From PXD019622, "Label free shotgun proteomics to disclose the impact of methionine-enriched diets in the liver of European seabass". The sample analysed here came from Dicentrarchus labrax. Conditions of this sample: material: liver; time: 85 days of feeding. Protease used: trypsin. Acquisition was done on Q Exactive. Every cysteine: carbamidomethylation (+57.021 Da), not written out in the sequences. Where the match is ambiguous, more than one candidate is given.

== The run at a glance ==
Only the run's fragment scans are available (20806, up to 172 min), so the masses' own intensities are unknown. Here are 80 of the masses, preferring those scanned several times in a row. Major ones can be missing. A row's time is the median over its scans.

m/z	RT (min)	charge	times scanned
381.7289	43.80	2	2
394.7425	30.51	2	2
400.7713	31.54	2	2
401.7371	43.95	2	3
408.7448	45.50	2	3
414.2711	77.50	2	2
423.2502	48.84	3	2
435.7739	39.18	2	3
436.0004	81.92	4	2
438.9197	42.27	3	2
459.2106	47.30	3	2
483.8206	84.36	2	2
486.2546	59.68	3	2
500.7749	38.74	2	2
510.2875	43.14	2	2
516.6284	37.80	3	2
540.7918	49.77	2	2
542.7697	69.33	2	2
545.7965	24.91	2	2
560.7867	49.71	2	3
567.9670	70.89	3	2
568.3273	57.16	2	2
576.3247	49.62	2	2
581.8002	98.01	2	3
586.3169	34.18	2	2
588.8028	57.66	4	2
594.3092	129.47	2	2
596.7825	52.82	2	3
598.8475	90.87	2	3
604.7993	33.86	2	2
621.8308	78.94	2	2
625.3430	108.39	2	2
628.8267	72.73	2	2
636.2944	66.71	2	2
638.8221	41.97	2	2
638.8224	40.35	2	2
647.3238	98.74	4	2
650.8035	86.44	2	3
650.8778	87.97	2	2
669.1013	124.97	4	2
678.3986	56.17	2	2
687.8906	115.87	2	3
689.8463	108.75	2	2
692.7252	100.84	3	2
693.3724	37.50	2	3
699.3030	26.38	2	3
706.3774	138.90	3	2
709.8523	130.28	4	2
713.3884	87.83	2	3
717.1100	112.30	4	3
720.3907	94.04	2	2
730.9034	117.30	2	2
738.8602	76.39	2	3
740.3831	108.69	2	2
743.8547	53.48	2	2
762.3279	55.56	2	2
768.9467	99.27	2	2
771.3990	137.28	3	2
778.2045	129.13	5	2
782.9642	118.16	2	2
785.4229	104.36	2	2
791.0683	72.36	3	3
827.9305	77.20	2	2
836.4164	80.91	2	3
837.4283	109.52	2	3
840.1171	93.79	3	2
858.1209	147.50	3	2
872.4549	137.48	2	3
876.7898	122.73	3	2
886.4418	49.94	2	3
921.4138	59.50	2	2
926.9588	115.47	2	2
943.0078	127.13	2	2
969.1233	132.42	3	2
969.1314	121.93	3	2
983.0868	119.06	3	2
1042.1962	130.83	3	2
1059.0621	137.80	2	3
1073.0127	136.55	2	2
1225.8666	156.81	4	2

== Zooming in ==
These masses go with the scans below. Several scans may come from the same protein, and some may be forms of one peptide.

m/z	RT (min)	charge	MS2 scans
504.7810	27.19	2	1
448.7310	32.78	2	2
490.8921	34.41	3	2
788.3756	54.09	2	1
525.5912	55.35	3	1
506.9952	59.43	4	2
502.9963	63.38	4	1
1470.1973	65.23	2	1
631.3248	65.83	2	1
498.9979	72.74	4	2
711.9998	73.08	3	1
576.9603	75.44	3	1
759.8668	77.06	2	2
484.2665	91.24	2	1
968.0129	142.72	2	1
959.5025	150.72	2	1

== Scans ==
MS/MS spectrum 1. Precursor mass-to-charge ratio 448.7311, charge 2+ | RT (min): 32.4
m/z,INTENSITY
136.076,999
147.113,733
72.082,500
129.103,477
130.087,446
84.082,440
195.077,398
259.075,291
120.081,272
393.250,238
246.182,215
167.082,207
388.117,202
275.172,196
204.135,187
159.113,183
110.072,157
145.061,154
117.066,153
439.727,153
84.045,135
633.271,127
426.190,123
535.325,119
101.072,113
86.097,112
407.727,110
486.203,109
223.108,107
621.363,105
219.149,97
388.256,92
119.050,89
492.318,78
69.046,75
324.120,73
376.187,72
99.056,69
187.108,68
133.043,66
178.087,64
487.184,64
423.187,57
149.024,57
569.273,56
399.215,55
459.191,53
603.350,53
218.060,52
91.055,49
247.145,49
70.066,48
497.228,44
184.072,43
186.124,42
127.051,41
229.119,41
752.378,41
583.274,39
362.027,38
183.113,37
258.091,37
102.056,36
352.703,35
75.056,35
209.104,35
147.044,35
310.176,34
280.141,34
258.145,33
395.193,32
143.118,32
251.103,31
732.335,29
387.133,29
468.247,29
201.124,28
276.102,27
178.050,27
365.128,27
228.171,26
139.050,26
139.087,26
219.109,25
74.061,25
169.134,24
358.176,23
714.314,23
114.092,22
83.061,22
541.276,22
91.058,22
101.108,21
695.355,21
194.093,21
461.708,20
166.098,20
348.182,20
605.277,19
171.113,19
Proposed sequence: QM[Oxidation]EVFVK - almost certain
Source protein: Hcy-binding domain-containing protein (A0A8C4IDY6)
Ions assigned:
mz,ion
72.082,imm V
84.045,imm E-H2O
84.082,imm K-NH3
101.072,a1
101.108,imm K
102.056,imm E
120.081,imm F
129.103,y1-H2O
130.087,y1-NH3
147.113,y1
228.171,y2-H2O
246.182,y2
258.091,b2-H2O
259.075,b2-NH3
276.102,b2
376.187,y6-NH3^2+
387.133,b3-H2O
388.117,b3-NH3
393.250,y3
439.727,precursor-H2O^2+
486.203,b4-H2O
487.184,b4-NH3
492.318,y4
603.350,y5-H2O
621.363,y5
633.271,b5-H2O
732.335,b6-H2O

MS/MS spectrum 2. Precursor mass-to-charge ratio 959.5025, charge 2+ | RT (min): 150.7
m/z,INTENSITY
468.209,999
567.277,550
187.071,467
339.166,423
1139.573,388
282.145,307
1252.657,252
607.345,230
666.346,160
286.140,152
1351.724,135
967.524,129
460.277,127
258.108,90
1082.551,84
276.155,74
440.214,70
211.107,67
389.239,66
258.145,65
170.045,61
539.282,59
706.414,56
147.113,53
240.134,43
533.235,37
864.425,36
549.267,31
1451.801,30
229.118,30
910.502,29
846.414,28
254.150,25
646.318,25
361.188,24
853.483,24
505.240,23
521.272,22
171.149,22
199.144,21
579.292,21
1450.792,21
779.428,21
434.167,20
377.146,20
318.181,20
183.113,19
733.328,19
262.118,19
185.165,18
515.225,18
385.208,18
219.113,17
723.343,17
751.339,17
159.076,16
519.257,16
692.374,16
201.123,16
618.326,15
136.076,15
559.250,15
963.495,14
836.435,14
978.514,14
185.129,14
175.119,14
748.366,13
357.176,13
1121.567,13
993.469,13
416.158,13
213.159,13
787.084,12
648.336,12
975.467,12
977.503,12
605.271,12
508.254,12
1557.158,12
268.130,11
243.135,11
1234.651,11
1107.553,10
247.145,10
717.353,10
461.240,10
Proposed sequence: LN[Ammonia-loss]AGEVVIGDGGFVFALEK - more likely than not
Source protein: Hcy-binding domain-containing protein (A0A8C4IDY6), if the peptide is right
Ions assigned:
mz,ion
147.113,y1
159.076,int GE-CO
171.149,int VV-CO
183.113,a2
185.129,int AL
185.165,int VI-CO
187.071,int GE
199.144,int VV
201.123,int EV-CO
211.107,b2
213.159,int VI
219.113,int FA
229.118,int EV
243.135,int LE
247.145,int FV
254.150,a3
258.108,int AGE
258.145,y2-H2O
262.118,int GGF
268.130,int GEV-H2O
276.155,y2
282.145,b3
286.140,int GEV
318.181,int VFA
339.166,b4
357.176,int AGEV
361.188,int GGFV
377.146,int DGGF
385.208,int GEVV
389.239,y3
440.214,a5
460.277,y4
461.240,int FALE
468.209,b5
539.282,a6
549.267,b6-H2O
567.277,b6
607.345,y5
648.336,b7-H2O
666.346,b7
706.414,y6
779.428,b8
853.483,y7
910.502,y8
967.524,y9
1082.551,y10
1121.567,y11-H2O
1139.573,y11
1234.651,y12-H2O
1252.657,y12
1351.724,y13
1450.792,y14
1451.801,y14 iso1

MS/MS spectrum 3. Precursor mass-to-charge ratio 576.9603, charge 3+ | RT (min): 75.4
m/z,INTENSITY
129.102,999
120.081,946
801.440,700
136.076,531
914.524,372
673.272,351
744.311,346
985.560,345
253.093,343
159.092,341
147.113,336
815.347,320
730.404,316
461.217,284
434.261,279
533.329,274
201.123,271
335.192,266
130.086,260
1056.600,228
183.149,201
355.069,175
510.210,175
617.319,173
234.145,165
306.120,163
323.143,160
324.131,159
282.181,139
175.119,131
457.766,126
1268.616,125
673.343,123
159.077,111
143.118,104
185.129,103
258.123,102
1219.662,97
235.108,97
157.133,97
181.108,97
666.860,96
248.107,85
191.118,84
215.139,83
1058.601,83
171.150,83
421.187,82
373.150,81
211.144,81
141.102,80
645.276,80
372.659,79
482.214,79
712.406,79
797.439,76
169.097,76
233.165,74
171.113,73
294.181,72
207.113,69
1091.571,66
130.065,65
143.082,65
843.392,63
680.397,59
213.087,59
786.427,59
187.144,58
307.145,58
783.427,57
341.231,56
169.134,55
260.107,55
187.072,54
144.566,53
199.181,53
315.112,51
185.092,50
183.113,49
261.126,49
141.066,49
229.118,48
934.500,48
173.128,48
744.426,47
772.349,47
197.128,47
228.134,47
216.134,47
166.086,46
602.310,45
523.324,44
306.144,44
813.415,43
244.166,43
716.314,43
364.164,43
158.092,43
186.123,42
Proposed sequence: HDAWYAALALRPGCK - almost certain
Source protein: Probable D-lactate dehydrogenase, mitochondrial (ldhd, A0A8C4EH09)
Ions assigned:
mz,ion
129.102,y1-H2O
130.086,y1-NH3
136.076,imm Y
143.082,int AA
147.113,y1
157.133,int AL-CO
159.077,int DA-CO
159.092,imm W
185.129,int AL
187.072,int DA
207.113,int YA-CO
235.108,int YA
253.093,b2
258.123,int AW
306.120,b3-H2O
306.144,int YAA
307.145,y2
315.112,int PGC
324.131,b3
341.231,int ALR
364.164,y3
372.659,b6^2+
373.150,int DAW
421.187,int AWY
457.766,y8^2+
461.217,y4
482.214,a4
510.210,b4
617.319,y5
645.276,a5
673.272,b5
716.314,a6
730.404,y6
744.311,b6
801.440,y7
815.347,b7
914.524,y8
985.560,y9
1056.600,y10
1219.662,y11

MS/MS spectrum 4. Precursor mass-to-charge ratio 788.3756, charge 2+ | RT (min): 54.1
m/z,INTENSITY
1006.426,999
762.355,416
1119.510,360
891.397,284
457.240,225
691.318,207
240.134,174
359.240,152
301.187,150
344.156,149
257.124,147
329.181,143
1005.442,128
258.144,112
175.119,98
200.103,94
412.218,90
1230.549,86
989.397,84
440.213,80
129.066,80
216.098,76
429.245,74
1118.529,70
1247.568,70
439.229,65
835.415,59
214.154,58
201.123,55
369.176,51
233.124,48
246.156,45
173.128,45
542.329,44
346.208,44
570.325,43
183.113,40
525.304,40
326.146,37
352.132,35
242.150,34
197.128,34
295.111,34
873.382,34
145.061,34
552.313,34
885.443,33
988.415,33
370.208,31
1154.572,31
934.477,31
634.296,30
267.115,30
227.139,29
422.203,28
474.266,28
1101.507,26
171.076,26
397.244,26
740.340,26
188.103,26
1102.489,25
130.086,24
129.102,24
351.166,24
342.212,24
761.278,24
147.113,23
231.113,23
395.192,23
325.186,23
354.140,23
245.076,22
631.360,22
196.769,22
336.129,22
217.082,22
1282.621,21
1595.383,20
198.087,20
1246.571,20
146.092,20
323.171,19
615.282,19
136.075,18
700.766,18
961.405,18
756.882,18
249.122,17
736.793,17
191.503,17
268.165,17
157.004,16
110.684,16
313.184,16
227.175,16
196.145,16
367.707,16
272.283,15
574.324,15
Proposed sequence: LSGAQIN[Deamidated]EAGCDLAR - almost certain
Source protein: Hcy-binding domain-containing protein (A0A8C4IDY6)
Ions assigned:
mz,ion
129.066,int GA
145.061,int SG
173.128,a2
175.119,y1
183.113,b2-H2O
198.087,int SGA-H2O
200.103,int AQ
201.123,b2
214.154,int QI-CO
216.098,int SGA
217.082,int N[Deamidated]E-CO
240.134,b3-H2O
242.150,int QI
245.076,int N[Deamidated]E
246.156,y2
257.124,int GAQ
258.144,b3
301.187,a4
313.184,int AQI
329.181,b4
342.212,y3-NH3
344.156,int SGAQ
359.240,y3
370.208,int GAQI
429.245,a5
439.229,b5-H2O
440.213,b5-NH3
457.240,b5
474.266,y4
542.329,a6
552.313,b6-H2O
570.325,b6
615.282,y11-H2O^2+
634.296,y5
691.318,y6
762.355,y7
873.382,y8-H2O
891.397,y8
988.415,y9-H2O
989.397,y9-NH3
1006.426,y9
1101.507,y10-H2O
1102.489,b11
1119.510,y10
1230.549,y11-NH3
1247.568,y11

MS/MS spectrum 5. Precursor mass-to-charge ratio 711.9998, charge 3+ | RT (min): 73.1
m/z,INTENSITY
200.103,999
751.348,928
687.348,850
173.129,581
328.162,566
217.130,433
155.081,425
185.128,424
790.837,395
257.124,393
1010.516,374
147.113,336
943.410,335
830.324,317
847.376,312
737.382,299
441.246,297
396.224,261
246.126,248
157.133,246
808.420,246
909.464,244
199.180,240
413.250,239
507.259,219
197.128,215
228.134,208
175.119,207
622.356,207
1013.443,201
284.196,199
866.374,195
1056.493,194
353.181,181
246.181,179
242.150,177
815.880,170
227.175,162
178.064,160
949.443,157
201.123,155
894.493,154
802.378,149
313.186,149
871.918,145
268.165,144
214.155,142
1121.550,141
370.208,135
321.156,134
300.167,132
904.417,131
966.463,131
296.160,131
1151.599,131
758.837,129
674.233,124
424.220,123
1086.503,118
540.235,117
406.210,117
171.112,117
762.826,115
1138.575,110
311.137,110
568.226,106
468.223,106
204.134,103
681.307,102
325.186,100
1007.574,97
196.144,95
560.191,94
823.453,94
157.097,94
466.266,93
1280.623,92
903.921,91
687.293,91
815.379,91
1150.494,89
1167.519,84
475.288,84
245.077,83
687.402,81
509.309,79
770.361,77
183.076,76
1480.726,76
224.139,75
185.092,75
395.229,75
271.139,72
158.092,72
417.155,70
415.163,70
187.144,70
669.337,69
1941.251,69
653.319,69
Proposed sequence: AGAQIIGVNCHFDPM[Oxidation]TCVK - almost certain
Source protein: Hcy-binding domain-containing protein (A0A8C4IDY6)
Ions assigned:
mz,ion
147.113,y1
200.103,b3
246.181,y2
257.124,int GAQ
271.139,int GVN
284.196,int IIG
300.167,a4
311.137,b4-NH3
313.186,int AQI
328.162,b4
370.208,int GAQI
406.210,y3
413.250,a5
424.220,b5-NH3
441.246,b5
507.259,y4
560.191,int CHFD
687.348,y6-CH4SO
751.348,y6
758.837,y13-CH4SO^2+
790.837,y13^2+
802.378,y7-CH4SO
815.379,y14-CH4SO^2+
815.880,y14-CH4SO^2+ iso1
847.376,y14^2+
866.374,y7
871.918,y15-CH4SO^2+
903.921,y15^2+
904.417,y15^2+ iso1
949.443,y8-CH4SO
1013.443,y8
1086.503,y9-CH4SO
1121.550,b11
1150.494,y9

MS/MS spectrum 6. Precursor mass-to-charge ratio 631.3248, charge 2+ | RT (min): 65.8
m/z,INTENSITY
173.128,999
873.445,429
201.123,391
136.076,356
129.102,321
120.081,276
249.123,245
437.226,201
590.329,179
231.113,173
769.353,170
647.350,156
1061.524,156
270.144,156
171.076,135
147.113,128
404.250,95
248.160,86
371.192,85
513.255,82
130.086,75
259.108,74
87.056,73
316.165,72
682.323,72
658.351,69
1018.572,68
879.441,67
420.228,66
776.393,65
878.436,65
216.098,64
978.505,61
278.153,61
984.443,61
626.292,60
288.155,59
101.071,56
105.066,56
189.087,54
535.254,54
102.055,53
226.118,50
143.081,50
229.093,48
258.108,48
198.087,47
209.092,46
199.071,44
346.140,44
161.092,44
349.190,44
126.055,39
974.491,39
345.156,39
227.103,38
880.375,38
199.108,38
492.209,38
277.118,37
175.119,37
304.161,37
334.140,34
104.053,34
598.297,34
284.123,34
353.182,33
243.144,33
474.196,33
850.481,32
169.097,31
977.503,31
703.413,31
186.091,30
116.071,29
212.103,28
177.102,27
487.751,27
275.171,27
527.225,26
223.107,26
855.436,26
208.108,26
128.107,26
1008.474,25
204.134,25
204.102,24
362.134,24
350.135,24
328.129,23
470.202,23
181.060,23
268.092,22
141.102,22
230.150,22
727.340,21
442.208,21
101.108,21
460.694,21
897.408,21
Proposed sequence: SLSTPEGWGVTK - almost certain
Source protein: Hcy-binding domain-containing protein (A0A8C4IDY6)
Ions assigned:
mz,ion
101.108,imm K
102.055,imm E
129.102,y1-H2O
130.086,y1-NH3
147.113,y1
161.092,int ST-CO
171.076,int ST-H2O
173.128,a2
189.087,int ST
199.108,int TP
201.123,b2
209.092,int PE-H2O
227.103,int PE
230.150,y2-H2O
248.160,y2
270.144,b3-H2O
284.123,int PEG
288.155,b3
371.192,b4-H2O
404.250,y4
437.226,y8^2+
470.202,int PEGW
487.751,y9^2+
527.225,int PEGWG
590.329,y5
626.292,int PEGWGV
647.350,y6
776.393,y7
855.436,y8-H2O
873.445,y8
897.408,b9-H2O
974.491,y9
1061.524,y10

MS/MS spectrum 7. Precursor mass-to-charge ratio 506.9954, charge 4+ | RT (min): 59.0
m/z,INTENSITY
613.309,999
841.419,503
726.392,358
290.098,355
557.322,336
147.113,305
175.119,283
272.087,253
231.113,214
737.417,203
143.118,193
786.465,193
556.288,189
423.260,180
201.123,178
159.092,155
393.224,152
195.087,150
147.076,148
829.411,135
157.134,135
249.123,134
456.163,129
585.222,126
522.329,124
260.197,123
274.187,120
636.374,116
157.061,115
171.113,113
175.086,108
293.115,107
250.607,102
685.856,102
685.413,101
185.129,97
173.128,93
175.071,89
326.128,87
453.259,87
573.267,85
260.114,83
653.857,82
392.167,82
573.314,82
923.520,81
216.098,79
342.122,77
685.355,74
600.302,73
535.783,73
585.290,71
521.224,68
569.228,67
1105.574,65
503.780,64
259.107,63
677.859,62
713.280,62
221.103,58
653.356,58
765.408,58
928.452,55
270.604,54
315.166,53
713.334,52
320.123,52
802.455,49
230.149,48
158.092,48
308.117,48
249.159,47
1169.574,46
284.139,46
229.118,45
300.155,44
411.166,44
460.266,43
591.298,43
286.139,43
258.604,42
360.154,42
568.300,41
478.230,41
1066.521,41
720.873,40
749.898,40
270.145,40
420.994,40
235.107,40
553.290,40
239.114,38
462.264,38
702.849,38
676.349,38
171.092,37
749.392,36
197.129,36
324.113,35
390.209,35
Proposed sequence: HGM[Oxidation]WGAGLEM[Oxidation]HTKPWVR - almost certain
Source protein: Hcy-binding domain-containing protein (A0A8C4IDY6)
Ions assigned:
mz,ion
158.092,y1-NH3
159.092,imm W
175.119,y1
195.087,b2
274.187,y2
293.115,b5^2+
300.155,int GLE
324.113,b3-H2O
342.122,b3
453.259,y7-H2O^2+
460.266,y3
462.264,y7^2+
503.780,y8-CH4SO^2+
521.224,b5-CH4SO
535.783,y8^2+
557.322,y4
568.300,y9-CH4SO^2+
585.222,b5
591.298,y9-H2O^2+
600.302,y9^2+
653.356,y11-CH4SO^2+
653.857,y11-CH4SO^2+ iso1
676.349,y11-H2O^2+
685.355,y11^2+
685.413,y5
685.856,y11^2+ iso1
713.280,b7
720.873,y12^2+
786.465,y6
923.520,y7

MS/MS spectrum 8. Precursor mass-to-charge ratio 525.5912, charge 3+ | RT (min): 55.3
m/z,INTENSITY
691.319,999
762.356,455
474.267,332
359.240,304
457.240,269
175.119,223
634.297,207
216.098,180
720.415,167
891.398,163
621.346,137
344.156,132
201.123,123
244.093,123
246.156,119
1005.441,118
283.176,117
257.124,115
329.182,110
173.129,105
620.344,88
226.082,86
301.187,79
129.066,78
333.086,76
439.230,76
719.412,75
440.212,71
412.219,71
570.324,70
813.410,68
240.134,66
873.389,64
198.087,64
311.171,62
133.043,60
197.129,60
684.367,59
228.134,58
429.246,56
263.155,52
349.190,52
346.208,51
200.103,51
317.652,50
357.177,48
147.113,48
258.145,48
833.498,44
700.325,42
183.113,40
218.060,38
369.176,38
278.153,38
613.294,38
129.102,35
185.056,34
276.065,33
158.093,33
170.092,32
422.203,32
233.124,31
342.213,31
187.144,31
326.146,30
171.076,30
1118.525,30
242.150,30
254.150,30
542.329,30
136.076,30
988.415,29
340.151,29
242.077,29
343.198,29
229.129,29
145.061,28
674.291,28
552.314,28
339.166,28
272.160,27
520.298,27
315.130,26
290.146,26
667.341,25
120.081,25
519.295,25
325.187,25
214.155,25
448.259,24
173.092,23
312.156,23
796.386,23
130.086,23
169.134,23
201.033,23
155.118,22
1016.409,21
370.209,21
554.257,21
Compared with scan 4, this peptide measures about 0.98 Da lighter. Shared peaks include scan 4's y1, y2, y3, y4, y5, y6, y7 and y8. Shifted by that mass: that scan's y9 to 1005.441, y10 to 1118.525.
Proposed sequence: LSGAQINEAGCDLAR - almost certain
Source protein: Hcy-binding domain-containing protein (A0A8C4IDY6)
Ions assigned:
mz,ion
129.066,int GA
133.043,imm C(cam)
145.061,int SG
158.093,y1-NH3
173.129,a2
175.119,y1
183.113,b2-H2O
200.103,int AQ
201.123,b2
214.155,int QI-CO
218.060,int GC
226.082,int NE-H2O
228.134,int IN
229.129,y2-NH3
240.134,b3-H2O
242.150,int QI
244.093,int NE
246.156,y2
257.124,int GAQ
258.145,b3
276.065,int CD
301.187,a4
311.171,b4-H2O
315.130,int NEA
317.652,y5^2+
329.182,b4
333.086,int GCD
339.166,int INE-H2O
342.213,y3-NH3
344.156,int SGAQ
357.177,int INE
359.240,y3
370.209,int GAQI
429.246,a5
439.230,b5-H2O
440.212,b5-NH3
457.240,b5
474.267,y4
542.329,a6
552.314,b6-H2O
570.324,b6
634.297,y5
667.341,b7-NH3
674.291,y6-NH3
684.367,b7
691.319,y6
762.356,y7
796.386,b8-NH3
813.410,b8
873.389,y8-H2O
891.398,y8
988.415,y9-NH3
1005.441,y9
1118.525,y10
Probable second peptide in the scan: GGTLVTAVAMK, charge 2, m/z 524.30; its peaks: y1 147.113, b3 216.098, y2 278.153, y3 349.190, y4 448.259, y5 519.295, y6 620.344, y7 719.412

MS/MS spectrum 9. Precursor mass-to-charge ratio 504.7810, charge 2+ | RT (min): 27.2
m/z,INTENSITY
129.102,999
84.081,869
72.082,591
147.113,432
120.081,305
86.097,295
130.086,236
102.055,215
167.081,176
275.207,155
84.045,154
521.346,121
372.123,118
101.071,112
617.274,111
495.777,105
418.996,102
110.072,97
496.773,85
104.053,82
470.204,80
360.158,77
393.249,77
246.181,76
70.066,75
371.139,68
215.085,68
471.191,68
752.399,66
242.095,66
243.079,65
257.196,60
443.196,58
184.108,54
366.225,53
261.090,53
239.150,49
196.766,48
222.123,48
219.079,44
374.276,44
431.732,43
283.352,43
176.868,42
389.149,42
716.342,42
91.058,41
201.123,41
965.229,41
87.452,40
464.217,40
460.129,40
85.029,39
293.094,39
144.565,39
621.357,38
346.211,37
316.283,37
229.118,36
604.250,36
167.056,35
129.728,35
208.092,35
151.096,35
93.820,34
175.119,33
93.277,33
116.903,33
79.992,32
Proposed sequence: QMEVFVKK - highly likely
Ions assigned:
mz,ion
72.082,imm V
84.045,imm E-H2O
84.081,imm K-NH3
101.071,a1
102.055,imm E
104.053,imm M
120.081,imm F
129.102,y1-H2O
130.086,y1-NH3
147.113,y1
242.095,b2-H2O
243.079,b2-NH3
257.196,y2-H2O
275.207,y2
346.211,int VFV
360.158,int MEV
366.225,y6-H2O^2+
371.139,b3-H2O
372.123,b3-NH3
374.276,y3
389.149,b3
431.732,b7^2+
470.204,b4-H2O
471.191,b4-NH3
495.777,precursor-H2O^2+
521.346,y4
617.274,b5-H2O
716.342,b6-H2O

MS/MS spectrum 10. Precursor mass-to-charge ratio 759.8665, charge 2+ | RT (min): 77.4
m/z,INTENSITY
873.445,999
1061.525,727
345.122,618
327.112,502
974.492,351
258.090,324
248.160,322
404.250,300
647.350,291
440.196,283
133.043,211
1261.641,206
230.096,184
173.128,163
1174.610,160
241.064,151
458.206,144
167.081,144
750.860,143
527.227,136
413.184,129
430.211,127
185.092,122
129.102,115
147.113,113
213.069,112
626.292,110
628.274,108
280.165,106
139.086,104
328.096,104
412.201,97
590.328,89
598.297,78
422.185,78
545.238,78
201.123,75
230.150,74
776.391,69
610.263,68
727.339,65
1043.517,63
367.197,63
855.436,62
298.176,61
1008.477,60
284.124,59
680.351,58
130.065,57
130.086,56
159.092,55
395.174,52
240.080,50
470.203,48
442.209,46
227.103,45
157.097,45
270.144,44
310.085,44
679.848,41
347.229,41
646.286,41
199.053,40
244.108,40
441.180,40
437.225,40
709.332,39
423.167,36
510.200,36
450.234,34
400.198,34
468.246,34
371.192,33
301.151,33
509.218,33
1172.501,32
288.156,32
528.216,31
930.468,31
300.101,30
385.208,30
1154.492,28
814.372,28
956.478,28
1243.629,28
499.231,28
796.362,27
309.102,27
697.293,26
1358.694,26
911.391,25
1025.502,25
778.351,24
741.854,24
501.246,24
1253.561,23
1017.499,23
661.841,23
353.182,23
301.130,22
Against scan 6, this peptide measures about 257.08 Da heavier. The peaks in common include scan 6's y4, y5, y6, y7, y8, y8^2+, y9 and y10. Moved by the same mass: scan 6's b2 to 458.206 (b4 here), b3 to 545.238 (b5 here).
Proposed sequence: CPSLSTPEGWGVTK - almost certain
Source protein: Hcy-binding domain-containing protein (A0A8C4IDY6)
Ions assigned:
mz,ion
129.102,y1-H2O
130.086,y1-NH3
133.043,a1
147.113,y1
157.097,int GV
159.092,imm W
167.081,int PS-H2O
173.128,int SL-CO
185.092,int PS
201.123,int SL
227.103,int PE
230.096,a2
230.150,y2-H2O
240.080,b2-H2O
244.108,int GW
248.160,y2
258.090,b2
270.144,int SLS-H2O
280.165,int PSL-H2O
284.124,int PEG
288.156,int SLS
298.176,int PSL
301.130,int GWG
327.112,b3-H2O
345.122,b3
347.229,y3
385.208,int PSLS
400.198,int GWGV
404.250,y4
430.211,a4
437.225,y8^2+
440.196,b4-H2O
458.206,b4
470.203,int PEGW
527.227,b5-H2O
545.238,b5
590.328,y5
626.292,int PEGWGV
628.274,b6-H2O
646.286,b6
647.350,y6
679.848,y13^2+
680.351,y13^2+ iso1
750.860,precursor-H2O^2+
776.391,y7
855.436,y8-H2O
873.445,y8
911.391,b9-H2O
956.478,y9-H2O
974.492,y9
1043.517,y10-H2O
1061.525,y10
1154.492,b11-H2O
1172.501,b11
1174.610,y11
1243.629,y12-H2O
1253.561,b12-H2O
1261.641,y12
1358.694,y13

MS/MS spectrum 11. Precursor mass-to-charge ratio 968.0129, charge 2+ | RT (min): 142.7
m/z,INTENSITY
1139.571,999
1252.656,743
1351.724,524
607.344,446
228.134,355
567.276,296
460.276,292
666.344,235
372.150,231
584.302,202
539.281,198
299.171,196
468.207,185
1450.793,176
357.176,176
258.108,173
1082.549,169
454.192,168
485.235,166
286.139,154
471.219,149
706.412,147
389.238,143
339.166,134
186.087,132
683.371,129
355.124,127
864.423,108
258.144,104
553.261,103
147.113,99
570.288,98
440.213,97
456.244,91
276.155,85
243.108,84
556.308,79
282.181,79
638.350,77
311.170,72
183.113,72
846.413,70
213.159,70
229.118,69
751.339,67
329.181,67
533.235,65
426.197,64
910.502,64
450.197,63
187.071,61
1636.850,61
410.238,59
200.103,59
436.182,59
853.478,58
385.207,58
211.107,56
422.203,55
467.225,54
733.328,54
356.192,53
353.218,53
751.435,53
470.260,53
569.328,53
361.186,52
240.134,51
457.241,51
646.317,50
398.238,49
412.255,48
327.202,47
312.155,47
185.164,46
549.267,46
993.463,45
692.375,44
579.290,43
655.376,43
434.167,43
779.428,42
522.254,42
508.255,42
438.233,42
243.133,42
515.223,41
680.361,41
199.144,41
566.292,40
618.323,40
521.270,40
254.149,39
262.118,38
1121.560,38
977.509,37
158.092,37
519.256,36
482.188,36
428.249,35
Proposed sequence: LNAGEVVIGDGGFVFALEK - highly likely
Source protein: Hcy-binding domain-containing protein (A0A8C4IDY6)
Ions assigned:
mz,ion
147.113,y1
158.092,int NA-CO
185.164,int VI-CO
186.087,int NA
187.071,int GE
199.144,int VV
211.107,b2-NH3
213.159,int VI
228.134,b2
229.118,int EV
243.108,int NAG
243.133,int LE
258.108,int AGE
258.144,y2-H2O
262.118,int GGF
276.155,y2
286.139,int GEV
299.171,b3
339.166,b4-NH3
356.192,b4
357.176,int AGEV
361.186,int GGFV
372.150,int NAGE
385.207,int GEVV
389.238,y3
457.241,a5
460.276,y4
467.225,b5-H2O
468.207,b5-NH3
485.235,b5
556.308,a6
566.292,b6-H2O
567.276,b6-NH3
570.288,y11^2+
584.302,b6
607.344,y5
618.323,y12-NH3^2+
655.376,a7
666.344,b7-NH3
683.371,b7
706.412,y6
779.428,b8-NH3
853.478,b9
910.502,y8
1082.549,b12
1121.560,y11-H2O
1139.571,y11
1252.656,y12
1351.724,y13
1450.793,y14
1636.850,y16

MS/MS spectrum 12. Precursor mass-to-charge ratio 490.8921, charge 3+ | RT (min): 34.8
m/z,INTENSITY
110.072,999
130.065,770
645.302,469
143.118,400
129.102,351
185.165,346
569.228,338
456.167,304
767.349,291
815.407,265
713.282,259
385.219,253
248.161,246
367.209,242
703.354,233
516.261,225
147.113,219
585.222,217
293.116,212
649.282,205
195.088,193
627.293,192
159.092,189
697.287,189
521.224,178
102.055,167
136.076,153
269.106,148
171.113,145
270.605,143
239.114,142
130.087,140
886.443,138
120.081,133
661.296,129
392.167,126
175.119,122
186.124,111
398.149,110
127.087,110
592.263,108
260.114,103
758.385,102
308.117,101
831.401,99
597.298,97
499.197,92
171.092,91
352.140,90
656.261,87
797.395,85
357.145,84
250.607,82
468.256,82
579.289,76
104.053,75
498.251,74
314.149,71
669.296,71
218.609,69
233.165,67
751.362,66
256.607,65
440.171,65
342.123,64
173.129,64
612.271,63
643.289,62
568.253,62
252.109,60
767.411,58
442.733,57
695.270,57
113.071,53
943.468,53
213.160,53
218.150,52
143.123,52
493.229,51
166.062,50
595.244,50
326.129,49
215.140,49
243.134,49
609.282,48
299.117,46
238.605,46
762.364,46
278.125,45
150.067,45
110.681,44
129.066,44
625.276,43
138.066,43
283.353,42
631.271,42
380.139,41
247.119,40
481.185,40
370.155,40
Against scan 7, this peptide measures about 554.30 Da lighter. Recurring here: scan 7's b2, b3, b5, b5^2+ and b7.
Proposed sequence: HGM[Oxidation]WGAGLEMHTK - more likely than not; else HGMW[Oxidation]GAGLEMHTK - less likely
The site of the modification is ambiguous.
Source protein: Hcy-binding domain-containing protein (A0A8C4IDY6)
Ions assigned, assuming the first:
mz,ion
102.055,imm E
104.053,imm M
110.072,imm H
129.102,y1-H2O
130.087,y1-NH3
147.113,y1
159.092,imm W
195.088,b2
248.161,y2
278.125,b3-CH4SO
293.116,b5^2+
314.149,y5-H2O^2+
342.123,b3
357.145,b7^2+
367.209,y3-H2O
370.155,int MHT
380.139,int EMH-H2O
385.219,y3
398.149,int EMH
498.251,y4-H2O
499.197,int EMHT
516.261,y4
521.224,b5-CH4SO
585.222,b5
592.263,b6-CH4SO
627.293,y5-H2O
645.302,y5
649.282,b7-CH4SO
656.261,b6
695.270,b7-H2O
713.282,b7
758.385,y6
762.364,b8-CH4SO
797.395,y7-H2O
815.407,y7
886.443,y8
943.468,y9

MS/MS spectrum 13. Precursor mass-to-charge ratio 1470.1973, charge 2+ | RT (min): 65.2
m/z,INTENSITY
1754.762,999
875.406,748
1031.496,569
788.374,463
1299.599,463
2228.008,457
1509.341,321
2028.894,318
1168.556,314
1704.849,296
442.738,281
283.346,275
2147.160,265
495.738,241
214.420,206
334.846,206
Proposed sequence: TSGKPVAASLCIGPEGDMHGVSPGECAVR - highly likely
Source protein: Hcy-binding domain-containing protein (A0A8C4IDY6)
Ions assigned:
mz,ion
788.374,y7
875.406,y8
1031.496,y10
1168.556,y11
1299.599,y12
1754.762,y17
2228.008,y21

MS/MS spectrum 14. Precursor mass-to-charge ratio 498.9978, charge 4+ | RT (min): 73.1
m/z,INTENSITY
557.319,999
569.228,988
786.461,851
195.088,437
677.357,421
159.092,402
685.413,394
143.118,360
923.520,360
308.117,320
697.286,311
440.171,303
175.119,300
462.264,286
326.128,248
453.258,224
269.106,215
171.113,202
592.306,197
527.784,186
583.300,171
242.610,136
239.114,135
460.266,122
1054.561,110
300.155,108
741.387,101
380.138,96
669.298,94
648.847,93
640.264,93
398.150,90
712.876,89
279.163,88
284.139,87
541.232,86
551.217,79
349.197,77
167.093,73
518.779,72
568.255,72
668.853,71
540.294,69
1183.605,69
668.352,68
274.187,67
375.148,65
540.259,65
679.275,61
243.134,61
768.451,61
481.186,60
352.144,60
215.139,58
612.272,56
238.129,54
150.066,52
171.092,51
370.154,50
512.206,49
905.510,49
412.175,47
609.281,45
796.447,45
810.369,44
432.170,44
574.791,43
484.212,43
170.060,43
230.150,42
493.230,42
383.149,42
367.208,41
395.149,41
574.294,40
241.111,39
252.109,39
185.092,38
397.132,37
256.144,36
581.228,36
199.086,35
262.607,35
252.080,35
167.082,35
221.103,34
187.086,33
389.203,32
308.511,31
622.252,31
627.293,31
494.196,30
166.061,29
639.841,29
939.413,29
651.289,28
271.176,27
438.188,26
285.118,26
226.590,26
Against scan 7, this peptide measures about 31.99 Da lighter. Recurring here: that scan's y1, y2, y3, y4, y5, y6, y7 and y7^2+.
Proposed sequence: HGMWGAGLEMHTKPWVR - almost certain
Source protein: Hcy-binding domain-containing protein (A0A8C4IDY6)
Ions assigned:
mz,ion
143.118,int GL-CO
159.092,imm W
167.093,a2
171.113,int GL
175.119,y1
195.088,b2
215.139,int LE-CO
221.103,int HT-H2O
230.150,int TK
239.114,int HT
241.111,int MH-CO
243.134,int LE
256.144,int PW-CO
269.106,int MH
274.187,y2
279.163,y4^2+
284.139,int PW
285.118,b5^2+
300.155,int GLE
308.117,b3-H2O
308.511,y7^3+
326.128,b3
349.197,int HTK-H2O
352.144,int MHT-H2O
367.208,int HTK
370.154,int MHT
375.148,int GMW
380.138,int EMH-H2O
398.150,int EMH
432.170,int GMWG
453.258,y7-H2O^2+
460.266,y3
462.264,y7^2+
484.212,a4
494.196,b4-H2O
512.206,b4
518.779,y8-H2O^2+
527.784,y8^2+
540.294,y4-NH3
541.232,a5
551.217,b5-H2O
557.319,y4
569.228,b5
583.300,y9-H2O^2+
592.306,y9^2+
612.272,a6
622.252,b6-H2O
639.841,y10-H2O^2+
640.264,b6
648.847,y10^2+
668.352,y11-H2O^2+
668.853,y11-H2O^2+ iso1
677.357,y11^2+
679.275,b7-H2O
685.413,y5
697.286,b7
712.876,y12^2+
741.387,y13^2+
768.451,y6-H2O
786.461,y6
810.369,b8
905.510,y7-H2O
923.520,y7
939.413,b9
1054.561,y8
1183.605,y9

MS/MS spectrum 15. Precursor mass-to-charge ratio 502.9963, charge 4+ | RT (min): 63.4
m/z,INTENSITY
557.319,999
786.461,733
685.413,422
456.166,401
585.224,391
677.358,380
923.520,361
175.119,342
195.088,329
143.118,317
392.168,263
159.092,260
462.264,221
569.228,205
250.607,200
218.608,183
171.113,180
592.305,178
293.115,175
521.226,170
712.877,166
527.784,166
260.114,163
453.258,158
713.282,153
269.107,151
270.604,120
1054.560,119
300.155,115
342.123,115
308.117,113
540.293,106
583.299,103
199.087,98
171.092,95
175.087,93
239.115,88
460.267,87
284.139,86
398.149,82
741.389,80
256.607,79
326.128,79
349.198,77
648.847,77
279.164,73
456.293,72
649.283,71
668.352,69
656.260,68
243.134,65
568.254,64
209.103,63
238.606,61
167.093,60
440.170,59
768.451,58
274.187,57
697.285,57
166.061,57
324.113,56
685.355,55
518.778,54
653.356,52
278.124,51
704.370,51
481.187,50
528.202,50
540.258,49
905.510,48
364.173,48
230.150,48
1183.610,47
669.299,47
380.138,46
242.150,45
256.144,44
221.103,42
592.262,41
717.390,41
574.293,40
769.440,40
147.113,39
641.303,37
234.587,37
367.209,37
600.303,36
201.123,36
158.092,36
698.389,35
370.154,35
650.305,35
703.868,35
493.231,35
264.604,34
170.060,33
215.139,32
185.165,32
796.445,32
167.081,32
Against scan 7, the neutral mass is about 16.00 Da lighter. Recurring here: scan 7's y1, y2, y3, y4, y5, y6, y7 and y7^2+. Shifted by that mass, divided by the ion's charge: scan 7's y8^2+ to 527.784, y9^2+ to 592.305, y11^2+ to 677.358, y12^2+ to 712.877.
Proposed sequence: HGM[Oxidation]WGAGLEMHTKPWVR - almost certain
Source protein: Hcy-binding domain-containing protein (A0A8C4IDY6)
Ions assigned:
mz,ion
143.118,int GL-CO
158.092,y1-NH3
159.092,imm W
167.093,a2
171.113,int GL
175.119,y1
195.088,b2
215.139,int LE-CO
221.103,int HT-H2O
230.150,int TK
239.115,int HT
242.150,int AGL
243.134,int LE
256.144,int PW-CO
264.604,b4^2+
269.107,int MH
274.187,y2
278.124,b3-CH4SO
279.164,y4^2+
284.139,int PW
293.115,b5^2+
300.155,int GLE
324.113,b3-H2O
342.123,b3
349.198,int HTK-H2O
367.209,int HTK
370.154,int MHT
380.138,int EMH-H2O
398.149,int EMH
453.258,y7-H2O^2+
460.267,y3
462.264,y7^2+
518.778,y8-H2O^2+
521.226,b5-CH4SO
527.784,y8^2+
528.202,b4
540.293,y4-NH3
557.319,y4
583.299,y9-H2O^2+
585.224,b5
592.262,b6-CH4SO
592.305,y9^2+
648.847,y10^2+
649.283,b7-CH4SO
656.260,b6
668.352,y11-H2O^2+
677.358,y11^2+
685.413,y5
703.868,y12-H2O^2+
704.370,y12-NH3^2+
712.877,y12^2+
713.282,b7
741.389,y13^2+
768.451,y6-H2O
769.440,y6-NH3
786.461,y6
905.510,y7-H2O
923.520,y7
1054.560,y8
1183.610,y9

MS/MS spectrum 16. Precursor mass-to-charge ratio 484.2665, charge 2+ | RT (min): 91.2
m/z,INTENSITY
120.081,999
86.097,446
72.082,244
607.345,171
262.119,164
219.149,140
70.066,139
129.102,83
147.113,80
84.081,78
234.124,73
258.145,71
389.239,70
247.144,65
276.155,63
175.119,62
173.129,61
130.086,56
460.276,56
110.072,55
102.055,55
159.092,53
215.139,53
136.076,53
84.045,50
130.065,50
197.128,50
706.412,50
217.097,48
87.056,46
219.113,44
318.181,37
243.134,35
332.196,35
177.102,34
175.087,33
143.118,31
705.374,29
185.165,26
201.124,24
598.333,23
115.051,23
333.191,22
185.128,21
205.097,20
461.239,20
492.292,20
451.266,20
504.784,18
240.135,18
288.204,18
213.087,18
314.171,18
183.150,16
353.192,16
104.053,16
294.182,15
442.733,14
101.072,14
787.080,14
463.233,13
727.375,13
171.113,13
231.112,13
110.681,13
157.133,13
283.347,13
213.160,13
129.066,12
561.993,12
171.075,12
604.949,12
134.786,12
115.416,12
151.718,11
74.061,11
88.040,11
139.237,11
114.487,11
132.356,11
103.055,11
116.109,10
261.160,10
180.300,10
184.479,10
Compared with scan 11, this peptide measures about 967.49 Da lighter. Recurring here: that scan's y1, y2, y3, y4, y5 and y6.
Proposed sequence: GGFVFALEK - almost certain
Source protein: Hcy-binding domain-containing protein (A0A8C4IDY6)
Ions assigned:
mz,ion
72.082,imm V
84.045,imm E-H2O
84.081,imm K-NH3
86.097,imm L/I
87.056,a2
102.055,imm E
115.051,b2
120.081,imm F
129.102,y1-H2O
130.086,y1-NH3
147.113,y1
157.133,int AL-CO
177.102,int GF-CO
185.128,int AL
205.097,int GF
215.139,int LE-CO
219.113,int FA
219.149,int FV-CO
234.124,a3
243.134,int LE
247.144,int FV
258.145,y2-H2O
262.119,b3
276.155,y2
314.171,int ALE
318.181,int VFA
332.196,int FAL
389.239,y3
460.276,y4
461.239,int FALE
607.345,y5
706.412,y6

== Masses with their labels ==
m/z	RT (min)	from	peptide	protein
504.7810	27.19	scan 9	QMEVFVKK	-
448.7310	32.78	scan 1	QM[Oxidation]EVFVK	Hcy-binding domain-containing protein (A0A8C4IDY6)
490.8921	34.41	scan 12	HGM[Oxidation]WGAGLEMHTK (site uncertain)	Hcy-binding domain-containing protein (A0A8C4IDY6)
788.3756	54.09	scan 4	LSGAQIN[Deamidated]EAGCDLAR	Hcy-binding domain-containing protein (A0A8C4IDY6)
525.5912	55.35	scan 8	LSGAQINEAGCDLAR	Hcy-binding domain-containing protein (A0A8C4IDY6)
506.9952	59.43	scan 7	HGM[Oxidation]WGAGLEM[Oxidation]HTKPWVR	Hcy-binding domain-containing protein (A0A8C4IDY6)
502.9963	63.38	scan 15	HGM[Oxidation]WGAGLEMHTKPWVR	Hcy-binding domain-containing protein (A0A8C4IDY6)
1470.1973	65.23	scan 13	TSGKPVAASLCIGPEGDMHGVSPGECAVR	Hcy-binding domain-containing protein (A0A8C4IDY6)
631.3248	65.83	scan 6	SLSTPEGWGVTK	Hcy-binding domain-containing protein (A0A8C4IDY6)
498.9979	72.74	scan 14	HGMWGAGLEMHTKPWVR	Hcy-binding domain-containing protein (A0A8C4IDY6)
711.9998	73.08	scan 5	AGAQIIGVNCHFDPM[Oxidation]TCVK	Hcy-binding domain-containing protein (A0A8C4IDY6)
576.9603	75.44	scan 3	HDAWYAALALRPGCK	ldhd
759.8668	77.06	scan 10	CPSLSTPEGWGVTK	Hcy-binding domain-containing protein (A0A8C4IDY6)
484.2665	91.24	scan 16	GGFVFALEK	Hcy-binding domain-containing protein (A0A8C4IDY6)
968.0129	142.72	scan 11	LNAGEVVIGDGGFVFALEK	Hcy-binding domain-containing protein (A0A8C4IDY6)
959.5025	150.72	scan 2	LN[Ammonia-loss]AGEVVIGDGGFVFALEK (uncertain)	Hcy-binding domain-containing protein (A0A8C4IDY6), if the peptide is right

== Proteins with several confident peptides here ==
- Scans 1, 4, 5, 6, 7, 8, 10, 11, 12, 13, 14, 15 and 16: 10 peptides of Hcy-binding domain-containing protein (A0A8C4IDY6). These scans cover residues 12-30, 87-101, 137-143, 169-197, 201-219, 321-337 and 357-370 of its 401 residues. Scan 2 may belong here too.